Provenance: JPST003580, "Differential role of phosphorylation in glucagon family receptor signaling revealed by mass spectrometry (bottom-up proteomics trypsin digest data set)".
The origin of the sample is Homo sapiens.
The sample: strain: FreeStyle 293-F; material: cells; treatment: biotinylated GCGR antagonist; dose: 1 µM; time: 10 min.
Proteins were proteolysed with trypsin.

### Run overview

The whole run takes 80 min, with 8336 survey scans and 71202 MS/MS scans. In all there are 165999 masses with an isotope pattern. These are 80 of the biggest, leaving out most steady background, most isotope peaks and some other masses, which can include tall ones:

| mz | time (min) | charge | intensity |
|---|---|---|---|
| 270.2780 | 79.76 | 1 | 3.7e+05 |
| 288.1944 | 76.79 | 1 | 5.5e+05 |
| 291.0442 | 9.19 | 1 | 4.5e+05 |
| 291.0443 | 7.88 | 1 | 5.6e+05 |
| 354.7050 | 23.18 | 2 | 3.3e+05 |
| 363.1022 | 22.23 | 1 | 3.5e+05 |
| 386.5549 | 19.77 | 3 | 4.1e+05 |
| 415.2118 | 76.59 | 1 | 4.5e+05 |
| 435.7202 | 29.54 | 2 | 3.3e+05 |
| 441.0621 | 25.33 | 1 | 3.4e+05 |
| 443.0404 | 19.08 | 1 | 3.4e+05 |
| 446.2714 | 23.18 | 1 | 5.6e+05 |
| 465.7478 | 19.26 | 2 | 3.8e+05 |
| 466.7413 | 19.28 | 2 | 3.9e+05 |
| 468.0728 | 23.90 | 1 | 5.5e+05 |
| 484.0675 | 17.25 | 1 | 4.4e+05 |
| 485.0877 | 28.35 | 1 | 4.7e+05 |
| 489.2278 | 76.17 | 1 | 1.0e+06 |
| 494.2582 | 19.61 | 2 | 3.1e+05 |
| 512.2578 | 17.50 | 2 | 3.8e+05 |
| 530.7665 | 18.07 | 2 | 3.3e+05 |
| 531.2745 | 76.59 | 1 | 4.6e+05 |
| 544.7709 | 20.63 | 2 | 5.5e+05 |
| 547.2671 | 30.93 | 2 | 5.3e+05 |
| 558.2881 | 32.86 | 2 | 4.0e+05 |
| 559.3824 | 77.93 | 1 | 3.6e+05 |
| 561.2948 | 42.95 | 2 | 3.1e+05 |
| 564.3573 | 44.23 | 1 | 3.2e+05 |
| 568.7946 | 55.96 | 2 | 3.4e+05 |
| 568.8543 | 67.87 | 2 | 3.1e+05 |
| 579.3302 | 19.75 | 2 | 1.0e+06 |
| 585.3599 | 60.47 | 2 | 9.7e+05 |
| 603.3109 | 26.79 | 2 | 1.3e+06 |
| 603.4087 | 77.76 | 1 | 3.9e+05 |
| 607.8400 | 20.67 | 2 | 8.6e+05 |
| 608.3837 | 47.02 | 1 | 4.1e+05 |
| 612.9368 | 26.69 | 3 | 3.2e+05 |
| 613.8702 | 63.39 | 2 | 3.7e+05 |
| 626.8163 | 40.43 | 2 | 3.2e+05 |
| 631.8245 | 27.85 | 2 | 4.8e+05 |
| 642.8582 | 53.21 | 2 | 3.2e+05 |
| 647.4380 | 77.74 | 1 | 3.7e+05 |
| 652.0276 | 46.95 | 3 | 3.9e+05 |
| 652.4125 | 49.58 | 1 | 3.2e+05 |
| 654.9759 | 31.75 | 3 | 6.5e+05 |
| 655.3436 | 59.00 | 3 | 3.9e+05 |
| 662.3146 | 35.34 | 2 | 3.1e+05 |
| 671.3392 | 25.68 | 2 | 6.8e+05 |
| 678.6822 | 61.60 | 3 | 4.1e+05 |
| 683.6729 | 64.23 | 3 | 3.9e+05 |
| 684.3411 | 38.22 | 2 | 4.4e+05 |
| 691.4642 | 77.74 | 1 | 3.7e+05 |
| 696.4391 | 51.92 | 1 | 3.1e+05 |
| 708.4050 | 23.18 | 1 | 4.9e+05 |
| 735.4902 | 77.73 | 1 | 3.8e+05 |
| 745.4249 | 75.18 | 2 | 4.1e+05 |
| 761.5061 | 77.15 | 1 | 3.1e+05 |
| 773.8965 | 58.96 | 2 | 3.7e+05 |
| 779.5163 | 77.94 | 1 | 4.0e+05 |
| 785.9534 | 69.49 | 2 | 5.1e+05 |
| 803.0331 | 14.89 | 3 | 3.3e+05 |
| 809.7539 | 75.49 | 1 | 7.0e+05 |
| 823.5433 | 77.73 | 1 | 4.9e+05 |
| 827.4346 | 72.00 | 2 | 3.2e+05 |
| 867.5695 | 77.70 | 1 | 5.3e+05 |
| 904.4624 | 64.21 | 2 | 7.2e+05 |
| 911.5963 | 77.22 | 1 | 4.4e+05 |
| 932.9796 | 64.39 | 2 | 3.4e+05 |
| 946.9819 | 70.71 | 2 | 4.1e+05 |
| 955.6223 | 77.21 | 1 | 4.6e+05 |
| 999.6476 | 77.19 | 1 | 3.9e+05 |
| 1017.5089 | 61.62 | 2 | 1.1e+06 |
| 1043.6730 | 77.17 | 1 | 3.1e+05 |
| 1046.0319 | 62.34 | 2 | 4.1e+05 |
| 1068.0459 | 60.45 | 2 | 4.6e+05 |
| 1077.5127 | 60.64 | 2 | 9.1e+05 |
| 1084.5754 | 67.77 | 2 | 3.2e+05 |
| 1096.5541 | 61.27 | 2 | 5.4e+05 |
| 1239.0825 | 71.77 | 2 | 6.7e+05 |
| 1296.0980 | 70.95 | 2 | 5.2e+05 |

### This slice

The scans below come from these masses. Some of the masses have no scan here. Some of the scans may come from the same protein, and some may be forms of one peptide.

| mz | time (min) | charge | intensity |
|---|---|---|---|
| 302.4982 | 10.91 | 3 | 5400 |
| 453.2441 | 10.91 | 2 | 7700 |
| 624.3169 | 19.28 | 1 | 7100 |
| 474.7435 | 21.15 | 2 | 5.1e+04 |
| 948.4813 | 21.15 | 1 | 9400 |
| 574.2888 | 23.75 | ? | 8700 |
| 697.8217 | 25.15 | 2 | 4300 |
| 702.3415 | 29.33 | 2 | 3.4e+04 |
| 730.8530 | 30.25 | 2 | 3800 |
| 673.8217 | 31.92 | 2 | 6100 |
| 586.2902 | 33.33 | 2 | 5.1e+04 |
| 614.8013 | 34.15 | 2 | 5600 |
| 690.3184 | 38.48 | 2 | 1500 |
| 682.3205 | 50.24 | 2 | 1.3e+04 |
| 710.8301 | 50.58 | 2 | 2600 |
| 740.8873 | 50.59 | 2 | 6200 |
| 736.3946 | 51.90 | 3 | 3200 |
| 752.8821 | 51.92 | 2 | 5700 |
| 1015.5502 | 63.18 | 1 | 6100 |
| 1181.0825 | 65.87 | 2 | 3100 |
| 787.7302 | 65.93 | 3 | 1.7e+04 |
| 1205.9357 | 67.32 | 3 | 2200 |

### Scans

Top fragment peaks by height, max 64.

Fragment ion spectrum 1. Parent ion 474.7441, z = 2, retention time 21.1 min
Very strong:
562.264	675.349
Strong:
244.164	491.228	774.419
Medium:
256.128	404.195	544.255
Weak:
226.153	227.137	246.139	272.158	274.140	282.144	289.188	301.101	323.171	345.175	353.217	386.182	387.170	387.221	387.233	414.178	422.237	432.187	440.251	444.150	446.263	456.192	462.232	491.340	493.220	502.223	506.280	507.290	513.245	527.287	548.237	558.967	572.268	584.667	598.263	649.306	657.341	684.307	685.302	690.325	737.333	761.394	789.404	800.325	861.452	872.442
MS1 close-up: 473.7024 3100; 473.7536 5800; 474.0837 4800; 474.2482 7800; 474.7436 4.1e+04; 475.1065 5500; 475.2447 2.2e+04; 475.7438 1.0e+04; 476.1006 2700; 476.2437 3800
Candidate sequences: {"SSVLASC[Carbamidomethyl]PK": 0.99}
Marked peaks:
  675.349 y6
  562.264 y5
  491.228 y4
  774.419 y7
  244.164 y2
  404.195 y3
  256.128 b3-H2O
  544.255 y5-H2O
  274.140 b3
  387.170 y3-NH3
  226.153 y2-H2O
  386.182 y3-H2O
  432.187 LASC[Carbamidomethyl] internal
  440.251 b5-H2O
  657.341 y6-H2O
  861.452 y8
  272.158 LAS internal
  227.137 y2-NH3
  387.221 b4
  527.287 b6-H2O

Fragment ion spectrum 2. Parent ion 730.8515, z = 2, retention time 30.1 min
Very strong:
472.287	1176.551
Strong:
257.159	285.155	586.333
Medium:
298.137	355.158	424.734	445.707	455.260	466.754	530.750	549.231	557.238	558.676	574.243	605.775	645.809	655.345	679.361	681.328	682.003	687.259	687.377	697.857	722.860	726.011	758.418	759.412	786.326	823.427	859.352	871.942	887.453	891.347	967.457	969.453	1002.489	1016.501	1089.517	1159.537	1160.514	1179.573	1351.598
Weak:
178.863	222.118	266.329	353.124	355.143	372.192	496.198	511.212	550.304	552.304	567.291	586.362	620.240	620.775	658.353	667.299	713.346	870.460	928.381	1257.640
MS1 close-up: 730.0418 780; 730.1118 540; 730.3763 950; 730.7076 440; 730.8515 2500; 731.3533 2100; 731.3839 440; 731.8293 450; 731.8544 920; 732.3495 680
Candidate sequences: {"[Carbamidomethyl]-NLSSDEATNPISR": 0.70}
Marked peaks:
  1176.551 y11
  472.287 y4
  586.333 y5
  257.159 a2
  285.155 b2
  758.418 y7
  1089.517 y10
  355.158 b3-NH3
  1002.489 y9
  455.260 y4-NH3
  574.243 b5
  1159.537 y11-NH3
  887.453 y8
  687.377 y6
  372.192 b3

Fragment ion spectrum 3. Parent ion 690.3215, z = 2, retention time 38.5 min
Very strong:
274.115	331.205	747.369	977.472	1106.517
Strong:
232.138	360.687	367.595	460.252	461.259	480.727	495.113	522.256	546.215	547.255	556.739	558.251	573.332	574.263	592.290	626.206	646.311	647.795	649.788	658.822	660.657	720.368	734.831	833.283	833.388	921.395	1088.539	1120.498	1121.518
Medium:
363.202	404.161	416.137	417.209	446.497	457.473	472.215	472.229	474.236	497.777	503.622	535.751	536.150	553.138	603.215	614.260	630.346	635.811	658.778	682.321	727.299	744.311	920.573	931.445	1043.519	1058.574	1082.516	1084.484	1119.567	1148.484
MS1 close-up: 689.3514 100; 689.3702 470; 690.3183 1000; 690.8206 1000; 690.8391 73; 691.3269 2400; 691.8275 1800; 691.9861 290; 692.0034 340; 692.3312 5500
Candidate sequences: {"SWEEQM[Oxidation]IEVGR": 0.99}
Marked peaks:
  1106.517 y9
  977.472 y8
  274.115 b2
  331.205 y3
  1120.498 a9
  573.332 y5
  720.368 y6
  480.727 y8-NH3++
  232.138 y2
  460.252 y4
  360.687 y6++
  1084.484 b9-CH4SO
  1148.484 b9

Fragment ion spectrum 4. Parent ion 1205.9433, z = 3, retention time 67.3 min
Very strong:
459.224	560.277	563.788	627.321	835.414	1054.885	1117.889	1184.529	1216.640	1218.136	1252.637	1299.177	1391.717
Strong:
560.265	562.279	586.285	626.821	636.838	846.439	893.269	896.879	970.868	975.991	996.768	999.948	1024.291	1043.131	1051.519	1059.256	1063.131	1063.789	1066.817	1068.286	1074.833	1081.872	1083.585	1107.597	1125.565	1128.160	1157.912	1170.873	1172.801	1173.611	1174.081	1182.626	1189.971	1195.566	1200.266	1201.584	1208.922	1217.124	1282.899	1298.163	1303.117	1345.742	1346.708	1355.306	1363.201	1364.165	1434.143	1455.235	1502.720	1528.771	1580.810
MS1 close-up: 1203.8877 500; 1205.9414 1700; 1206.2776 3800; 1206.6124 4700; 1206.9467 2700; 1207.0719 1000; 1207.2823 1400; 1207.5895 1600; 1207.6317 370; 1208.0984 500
Candidate sequences: {"VMEVTFQGEYPATLVSQGAEIIPSGTEH[Carbamidomethyl]PVFPK": 0.30, "VMEVTFQGEYPATLVSQGAEIIPSGTE[Carbamidomethyl]HPVFPK": 0.05}
Localization is not certain.
Marked peaks, taking the likeliest candidate:
  459.224 b4
  1184.529 b10
  560.277 b5
  835.414 b7
  1216.640 y23++
  1252.637 y11
  1455.235 y27++
  1200.266 parent-NH3+++
  1528.771 y28++
  1051.519 y9-NH3
  975.991 y18++
  626.821 y11++
  1298.163 y24++

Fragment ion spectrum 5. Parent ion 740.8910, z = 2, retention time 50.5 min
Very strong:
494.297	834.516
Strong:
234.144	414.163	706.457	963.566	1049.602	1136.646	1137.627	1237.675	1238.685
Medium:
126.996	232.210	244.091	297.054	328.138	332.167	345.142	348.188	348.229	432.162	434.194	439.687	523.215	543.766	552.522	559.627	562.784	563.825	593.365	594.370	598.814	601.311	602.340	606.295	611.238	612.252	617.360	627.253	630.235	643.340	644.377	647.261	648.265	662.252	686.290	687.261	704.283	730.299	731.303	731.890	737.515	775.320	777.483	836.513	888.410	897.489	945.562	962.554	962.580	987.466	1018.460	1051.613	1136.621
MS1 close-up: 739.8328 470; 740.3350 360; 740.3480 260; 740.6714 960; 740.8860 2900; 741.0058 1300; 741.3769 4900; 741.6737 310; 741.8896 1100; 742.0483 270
Candidate sequences: {"[Carbamidomethyl]-ADTSSQGALVFLSK": 0.70}
Marked peaks:
  494.297 y4
  834.516 y8
  1238.685 y12 iso1
  414.163 b4-H2O
  706.457 y6
  1049.602 y10
  1237.675 y12
  234.144 y2
  244.091 b2
  731.890 parent-H2O++
  888.410 b9
  1136.621 y11
  704.283 b7
  593.365 y5
  630.235 b6-NH3
  987.466 b10
  962.554 y9
  345.142 b3
  687.261 b7-NH3
  348.188 FLS internal
  777.483 y7
  775.320 b8
  647.261 b6

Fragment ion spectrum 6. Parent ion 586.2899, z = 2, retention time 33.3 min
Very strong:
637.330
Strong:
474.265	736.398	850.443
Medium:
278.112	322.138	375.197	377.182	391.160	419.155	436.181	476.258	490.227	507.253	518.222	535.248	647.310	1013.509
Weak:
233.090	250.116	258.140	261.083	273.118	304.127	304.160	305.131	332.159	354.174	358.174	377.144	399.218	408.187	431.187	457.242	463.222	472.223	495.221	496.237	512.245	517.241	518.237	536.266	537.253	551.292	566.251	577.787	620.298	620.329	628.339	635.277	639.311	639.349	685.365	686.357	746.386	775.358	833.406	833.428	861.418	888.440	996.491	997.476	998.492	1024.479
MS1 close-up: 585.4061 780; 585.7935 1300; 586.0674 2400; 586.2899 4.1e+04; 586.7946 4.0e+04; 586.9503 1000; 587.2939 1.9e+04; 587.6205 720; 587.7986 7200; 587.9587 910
Candidate sequences: {"SAYNVYVAER": 0.99}
Marked peaks:
  637.330 y5
  850.443 y7
  474.265 y4
  736.398 y6
  375.197 y3
  1013.509 y8
  278.112 YN internal
  535.248 b5
  436.181 b4
  419.155 b4-NH3
  518.222 b5-NH3
  377.182 YNV internal
  322.138 b3
  507.253 y8++
  304.160 y2
  517.241 b5-H2O
  833.406 y7-NH3
  408.187 a4
  250.116 YN-CO internal
  457.242 y4-NH3
  358.174 y3-NH3
  620.298 y5-NH3
  304.127 b3-H2O

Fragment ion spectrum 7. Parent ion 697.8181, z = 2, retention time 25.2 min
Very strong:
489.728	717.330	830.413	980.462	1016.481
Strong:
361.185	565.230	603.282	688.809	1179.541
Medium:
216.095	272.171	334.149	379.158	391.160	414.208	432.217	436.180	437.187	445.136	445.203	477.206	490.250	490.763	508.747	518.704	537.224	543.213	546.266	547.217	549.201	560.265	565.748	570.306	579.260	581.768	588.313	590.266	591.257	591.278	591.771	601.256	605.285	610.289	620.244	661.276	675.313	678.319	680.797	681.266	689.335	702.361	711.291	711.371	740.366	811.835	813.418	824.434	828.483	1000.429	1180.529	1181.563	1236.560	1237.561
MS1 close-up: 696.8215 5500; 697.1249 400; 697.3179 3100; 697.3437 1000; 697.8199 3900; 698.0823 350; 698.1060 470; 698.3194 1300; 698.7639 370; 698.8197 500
Candidate sequences: {"[Carbamidomethyl]-TGYGELNGNAGER": 0.85}
Marked peaks:
  1016.481 y10
  717.330 y7
  830.413 y8
  603.282 y6
  361.185 y3
  565.230 b5
  688.809 parent-H2O++
  1179.541 y11
  379.158 b3
  581.768 y11-NH3++
  1237.561 y12 iso1
  1236.560 y12
  546.266 y5
  547.217 b5-H2O
  216.095 b2
  678.319 b6
  590.266 y11++
  436.180 b4
  414.208 y4-H2O
  432.217 y4
  508.747 y10++

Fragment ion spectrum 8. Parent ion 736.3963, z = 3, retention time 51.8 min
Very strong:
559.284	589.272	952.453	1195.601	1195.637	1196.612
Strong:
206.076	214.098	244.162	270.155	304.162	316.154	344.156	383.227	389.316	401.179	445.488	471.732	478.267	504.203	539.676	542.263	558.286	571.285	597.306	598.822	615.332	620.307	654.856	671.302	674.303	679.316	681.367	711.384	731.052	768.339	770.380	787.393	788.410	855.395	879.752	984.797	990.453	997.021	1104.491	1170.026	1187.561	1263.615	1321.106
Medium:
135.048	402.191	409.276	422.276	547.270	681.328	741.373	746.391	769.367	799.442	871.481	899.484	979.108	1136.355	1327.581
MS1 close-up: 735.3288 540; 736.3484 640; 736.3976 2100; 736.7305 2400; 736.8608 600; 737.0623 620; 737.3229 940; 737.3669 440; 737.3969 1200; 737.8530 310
Candidate sequences: {"TLVSQGAEIIPSGTEHPVFPK": 0.55}
Marked peaks:
  1195.601 y11
  383.227 b4-H2O
  997.021 y19++
  654.856 y12++
  711.384 y13++
  244.162 y2
  899.484 b9
  871.481 a9
  769.367 b8-NH3

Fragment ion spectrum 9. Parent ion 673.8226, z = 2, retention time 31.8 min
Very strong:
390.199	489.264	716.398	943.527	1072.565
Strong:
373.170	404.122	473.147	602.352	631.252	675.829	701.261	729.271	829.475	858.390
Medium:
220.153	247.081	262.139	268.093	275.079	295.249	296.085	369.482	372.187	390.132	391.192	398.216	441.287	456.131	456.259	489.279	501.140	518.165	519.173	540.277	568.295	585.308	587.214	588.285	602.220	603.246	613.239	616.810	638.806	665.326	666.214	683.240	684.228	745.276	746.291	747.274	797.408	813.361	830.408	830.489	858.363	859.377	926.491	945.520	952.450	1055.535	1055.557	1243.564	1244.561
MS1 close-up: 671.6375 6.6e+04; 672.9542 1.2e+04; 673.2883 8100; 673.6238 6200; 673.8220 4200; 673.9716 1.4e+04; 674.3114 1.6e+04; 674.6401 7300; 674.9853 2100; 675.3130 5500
Candidate sequences: {"[Carbamidomethyl]-GC[Carbamidomethyl]ENLNIVQDK": 0.85}
Marked peaks:
  489.264 y4
  716.398 y6
  1072.565 y9
  390.199 y3
  943.527 y8
  631.252 b5
  373.170 y3-NH3
  602.352 y5
  829.475 y7
  404.122 b3
  858.390 b7
  372.187 y3-H2O
  275.079 b2
  501.140 b4-NH3
  518.165 b4
  262.139 y2
  613.239 b5-H2O
  1055.535 y9-NH3
  616.810 y10++
  926.491 y8-NH3

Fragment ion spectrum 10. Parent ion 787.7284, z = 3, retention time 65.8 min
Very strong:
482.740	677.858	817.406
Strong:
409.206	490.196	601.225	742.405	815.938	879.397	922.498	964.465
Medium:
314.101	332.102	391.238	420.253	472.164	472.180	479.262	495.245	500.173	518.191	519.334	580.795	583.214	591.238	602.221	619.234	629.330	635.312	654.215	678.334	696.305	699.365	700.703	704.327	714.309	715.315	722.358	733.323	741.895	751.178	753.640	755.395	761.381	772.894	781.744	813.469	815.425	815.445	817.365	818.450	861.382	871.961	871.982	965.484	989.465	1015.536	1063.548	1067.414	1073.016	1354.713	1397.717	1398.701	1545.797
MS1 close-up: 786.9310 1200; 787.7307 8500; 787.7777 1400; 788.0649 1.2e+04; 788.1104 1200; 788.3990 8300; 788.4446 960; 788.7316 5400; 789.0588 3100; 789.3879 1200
Candidate sequences: {"EDSWTLFKPPPVFPVDNSSAK": 0.99}
Marked peaks:
  817.406 y8
  482.740 y9++
  677.858 y13++
  409.206 y8++
  964.465 y9
  922.498 y17++
  601.225 b5-H2O
  490.196 a4
  879.397 b7
  619.234 b5
  861.382 b7-H2O
  1063.548 y10
  332.102 b3
  871.982 y16++
  815.445 y15++
  518.191 b4
  714.309 b6-H2O
  1397.717 b12
  629.330 y12++
  989.465 b8-H2O
  500.173 b4-H2O
  1015.536 y18++
  391.238 PPPV internal
  1354.713 y13
  772.894 b13++
  495.245 b8-H2O++
  741.895 y14++
  580.795 y11++
  699.365 b12++
  314.101 b3-H2O
  591.238 a5

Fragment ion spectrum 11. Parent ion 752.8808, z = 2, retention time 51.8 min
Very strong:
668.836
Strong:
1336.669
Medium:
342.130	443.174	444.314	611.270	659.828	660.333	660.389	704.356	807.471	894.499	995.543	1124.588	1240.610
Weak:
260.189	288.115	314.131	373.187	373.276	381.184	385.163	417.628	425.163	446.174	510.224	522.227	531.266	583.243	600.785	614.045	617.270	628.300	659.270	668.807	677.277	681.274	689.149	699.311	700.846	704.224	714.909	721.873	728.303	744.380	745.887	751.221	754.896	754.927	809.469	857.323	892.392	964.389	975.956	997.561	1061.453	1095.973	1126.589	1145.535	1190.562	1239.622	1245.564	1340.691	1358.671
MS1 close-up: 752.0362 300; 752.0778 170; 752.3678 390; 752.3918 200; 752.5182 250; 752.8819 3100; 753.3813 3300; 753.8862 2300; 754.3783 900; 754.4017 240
Candidate sequences: not identified

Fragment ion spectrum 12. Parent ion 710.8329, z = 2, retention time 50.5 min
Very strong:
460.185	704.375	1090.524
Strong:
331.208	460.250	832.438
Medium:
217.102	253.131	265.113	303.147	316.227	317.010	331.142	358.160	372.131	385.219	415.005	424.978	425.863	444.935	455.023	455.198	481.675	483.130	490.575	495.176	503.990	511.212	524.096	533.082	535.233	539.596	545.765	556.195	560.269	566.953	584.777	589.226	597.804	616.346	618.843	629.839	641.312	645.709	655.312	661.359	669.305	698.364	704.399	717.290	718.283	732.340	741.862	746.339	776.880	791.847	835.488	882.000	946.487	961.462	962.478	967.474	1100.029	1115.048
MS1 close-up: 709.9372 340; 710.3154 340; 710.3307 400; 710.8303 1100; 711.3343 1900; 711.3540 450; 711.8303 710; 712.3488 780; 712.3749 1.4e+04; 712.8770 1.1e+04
Candidate sequences: {"[Carbamidomethyl]-SWEEQMIEVGR": 0.70}
Marked peaks:
  1090.524 y9
  704.375 y6
  460.185 b3
  832.438 y7
  460.250 y4
  331.208 y3
  303.147 a2
  717.290 b5
  961.462 y8
  545.765 y9++
  589.226 b4
  331.142 b2

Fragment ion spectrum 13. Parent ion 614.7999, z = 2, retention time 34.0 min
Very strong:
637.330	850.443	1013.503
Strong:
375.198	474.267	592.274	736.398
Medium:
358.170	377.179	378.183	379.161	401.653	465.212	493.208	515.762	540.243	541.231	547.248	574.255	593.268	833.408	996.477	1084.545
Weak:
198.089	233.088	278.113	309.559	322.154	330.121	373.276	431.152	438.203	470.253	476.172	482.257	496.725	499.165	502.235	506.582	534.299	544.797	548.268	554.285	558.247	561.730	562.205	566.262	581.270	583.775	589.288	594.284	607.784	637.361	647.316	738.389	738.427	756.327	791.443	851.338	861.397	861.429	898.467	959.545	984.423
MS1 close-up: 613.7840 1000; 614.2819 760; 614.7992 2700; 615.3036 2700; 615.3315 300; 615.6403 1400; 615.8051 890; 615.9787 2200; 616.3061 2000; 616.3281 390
Against scan 6, this peptide measures about 57.02 Da heavier. The peaks in common include that scan's y3, y4, y5, y6, y7 and y8. Shifted by that mass: scan 6's b3 to 379.161, b4 to 493.208, b5 to 592.274.
Candidate sequences: {"[Carbamidomethyl]-SAYNVYVAER": 0.85}
Marked peaks:
  637.330 y5
  1013.503 y8
  850.443 y7
  474.267 y4
  736.398 y6
  592.274 b5
  375.198 y3
  493.208 b4
  465.212 a4
  833.408 y7-NH3
  1084.545 y9
  379.161 b3
  996.477 y8-NH3
  358.170 y3-NH3
  574.255 b5-H2O
  540.243 YNVY internal
  377.179 YNV internal
  278.113 YN internal
  476.172 b4-NH3
  198.089 b2-H2O

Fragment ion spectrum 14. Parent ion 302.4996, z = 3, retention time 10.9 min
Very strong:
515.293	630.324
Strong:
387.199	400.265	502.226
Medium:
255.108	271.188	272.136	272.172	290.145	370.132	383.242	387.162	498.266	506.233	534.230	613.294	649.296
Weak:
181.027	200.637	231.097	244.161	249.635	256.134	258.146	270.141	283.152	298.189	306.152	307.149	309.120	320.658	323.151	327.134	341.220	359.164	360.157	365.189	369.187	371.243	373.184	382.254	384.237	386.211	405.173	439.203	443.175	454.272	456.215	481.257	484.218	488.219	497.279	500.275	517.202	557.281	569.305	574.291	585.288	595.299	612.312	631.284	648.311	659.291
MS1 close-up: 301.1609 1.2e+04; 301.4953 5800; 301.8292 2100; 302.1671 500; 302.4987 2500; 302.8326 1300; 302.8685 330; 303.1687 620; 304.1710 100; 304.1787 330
Candidate sequences: {"KFDDRPK": 0.90}
Marked peaks:
  630.324 y5
  515.293 y4
  400.265 y3
  534.230 FDDR internal
  387.162 DDR internal
  498.266 y4-NH3
  613.294 y5-NH3
  272.136 DR internal
  383.242 y3-NH3
  506.233 b4
  612.312 y5-H2O
  369.187 DRP internal
  307.149 y5-NH3++
  497.279 y4-H2O
  323.151 b5-NH3++
  244.161 y2
  200.637 y3++
  258.146 y4++
  382.254 y3-H2O
  484.218 DDRP internal
  373.184 b3-H2O
  249.635 y4-NH3++
  488.219 b4-H2O

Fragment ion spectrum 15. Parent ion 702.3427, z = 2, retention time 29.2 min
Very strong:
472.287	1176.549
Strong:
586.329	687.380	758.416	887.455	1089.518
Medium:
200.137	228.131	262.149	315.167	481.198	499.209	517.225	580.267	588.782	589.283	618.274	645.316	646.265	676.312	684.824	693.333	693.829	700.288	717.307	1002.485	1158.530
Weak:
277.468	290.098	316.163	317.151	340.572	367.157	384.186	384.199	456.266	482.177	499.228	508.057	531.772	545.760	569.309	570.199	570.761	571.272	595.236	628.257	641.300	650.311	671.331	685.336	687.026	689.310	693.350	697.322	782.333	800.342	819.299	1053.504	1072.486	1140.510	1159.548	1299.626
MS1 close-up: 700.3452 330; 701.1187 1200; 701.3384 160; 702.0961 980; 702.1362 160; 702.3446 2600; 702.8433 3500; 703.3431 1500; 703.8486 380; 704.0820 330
Candidate sequences: {"NLSSDEATNPISR": 0.99}
Marked peaks:
  1176.549 y11
  472.287 y4
  1089.518 y10
  687.380 y6
  586.329 y5
  758.416 y7
  887.455 y8
  700.288 b7-NH3
  228.131 b2
  693.829 parent-NH3++
  1002.485 y9
  646.265 b6
  315.167 b3
  717.307 b7
  262.149 y2
  200.137 a2
  517.225 b5
  580.267 y11-NH3++
  1158.530 y11-H2O
  693.333 parent-H2O++
  589.283 y11++ iso1
  588.782 y11++
  645.316 y12++
  618.274 a6
  499.209 b5-H2O
  628.257 b6-H2O
  1072.486 y10-NH3
  384.186 b4-H2O
  290.098 SSD internal
  800.342 b8-H2O
  569.309 y5-NH3
  689.310 a7

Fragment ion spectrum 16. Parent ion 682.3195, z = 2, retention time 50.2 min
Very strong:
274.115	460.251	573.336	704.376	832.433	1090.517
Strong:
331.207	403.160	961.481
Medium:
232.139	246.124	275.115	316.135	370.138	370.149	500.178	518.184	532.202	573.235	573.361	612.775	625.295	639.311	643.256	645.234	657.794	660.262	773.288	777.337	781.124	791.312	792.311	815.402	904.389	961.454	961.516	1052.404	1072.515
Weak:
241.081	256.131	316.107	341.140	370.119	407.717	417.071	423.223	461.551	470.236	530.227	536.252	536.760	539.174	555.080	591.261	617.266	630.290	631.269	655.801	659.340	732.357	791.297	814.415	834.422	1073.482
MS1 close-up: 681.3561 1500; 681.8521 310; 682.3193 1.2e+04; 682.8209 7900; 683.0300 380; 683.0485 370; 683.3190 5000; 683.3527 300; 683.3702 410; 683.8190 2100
Against scan 3, this peptide measures about 16.00 Da lighter. The peaks in common include scan 3's b2, y2, y3, y4 and y5. Shifted by that mass: scan 3's y6 to 704.376, y8 to 961.481, y9 to 1090.517.
Candidate sequences: {"SWEEQMIEVGR": 0.99}
Marked peaks:
  1090.517 y9
  704.376 y6
  832.433 y7
  460.251 y4
  573.336 y5
  274.115 b2
  961.481 y8
  403.160 b3
  331.207 y3
  246.124 a2
  232.139 y2
  1072.515 y9-H2O
  532.202 b4
  660.262 b5
  815.402 y7-NH3
  773.288 b6-H2O
  904.389 b7
  630.290 y10-NH3++
  791.297 b6
  814.415 y7-H2O
  1073.482 y9-NH3
  536.760 y9-H2O++
  407.717 y7-H2O++

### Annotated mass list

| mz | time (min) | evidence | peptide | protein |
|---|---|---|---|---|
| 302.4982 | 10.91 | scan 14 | KFDDRPK | NUFIP2 |
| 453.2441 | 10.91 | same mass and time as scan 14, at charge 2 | KFDDRPK | NUFIP2 |
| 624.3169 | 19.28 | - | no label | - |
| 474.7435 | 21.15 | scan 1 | SSVLASC[Carbamidomethyl]PK | TFAM |
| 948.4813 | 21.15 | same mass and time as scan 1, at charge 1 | SSVLASC[Carbamidomethyl]PK | TFAM |
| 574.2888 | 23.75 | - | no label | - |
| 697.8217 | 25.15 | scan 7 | [Carbamidomethyl]-TGYGELNGNAGER | NUFIP2 |
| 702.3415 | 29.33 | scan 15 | NLSSDEATNPISR | NUFIP2 |
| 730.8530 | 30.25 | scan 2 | [Carbamidomethyl]-NLSSDEATNPISR (uncertain) | NUFIP2, if the peptide is right |
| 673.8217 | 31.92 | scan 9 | [Carbamidomethyl]-GC[Carbamidomethyl]ENLNIVQDK | NUFIP2 |
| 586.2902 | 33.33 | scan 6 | SAYNVYVAER | TFAM |
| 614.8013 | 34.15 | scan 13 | [Carbamidomethyl]-SAYNVYVAER | TFAM |
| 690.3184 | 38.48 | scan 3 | SWEEQM[Oxidation]IEVGR | TFAM |
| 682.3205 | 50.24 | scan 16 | SWEEQMIEVGR | TFAM |
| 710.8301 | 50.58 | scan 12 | [Carbamidomethyl]-SWEEQMIEVGR (uncertain) | TFAM, if the peptide is right |
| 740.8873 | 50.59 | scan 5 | [Carbamidomethyl]-ADTSSQGALVFLSK (uncertain) | NUFIP2, if the peptide is right |
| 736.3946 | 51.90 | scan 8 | TLVSQGAEIIPSGTEHPVFPK (uncertain) | NUFIP2, if the peptide is right |
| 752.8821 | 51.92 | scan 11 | no label | - |
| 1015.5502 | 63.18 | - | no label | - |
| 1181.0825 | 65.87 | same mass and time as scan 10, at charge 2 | EDSWTLFKPPPVFPVDNSSAK | NUFIP2 |
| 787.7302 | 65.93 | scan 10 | EDSWTLFKPPPVFPVDNSSAK | NUFIP2 |
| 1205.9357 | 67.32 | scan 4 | VMEVTFQGEYPATLVSQGAEIIPSGTEH[Carbamidomethyl]PVFPK (only a guess) | NUFIP2, if the peptide is right |

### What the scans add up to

- Scans 1, 3, 6, 13 and 16: 3 peptides of Transcription factor A, mitochondrial (TFAM, Q00059). These scans cover residues 43-51, 160-169 and 217-227 of its 246 residues. Scan 12 may belong here too.
- Scans 7, 9, 10, 14 and 15: 5 peptides of FMR1-interacting protein NUFIP2 (NUFIP2, Q7Z417). These scans cover residues 92-104, 110-122, 233-243, 314-320 and 331-351 of its 695 residues. Scans 2, 4, 5 and 8 may belong here too.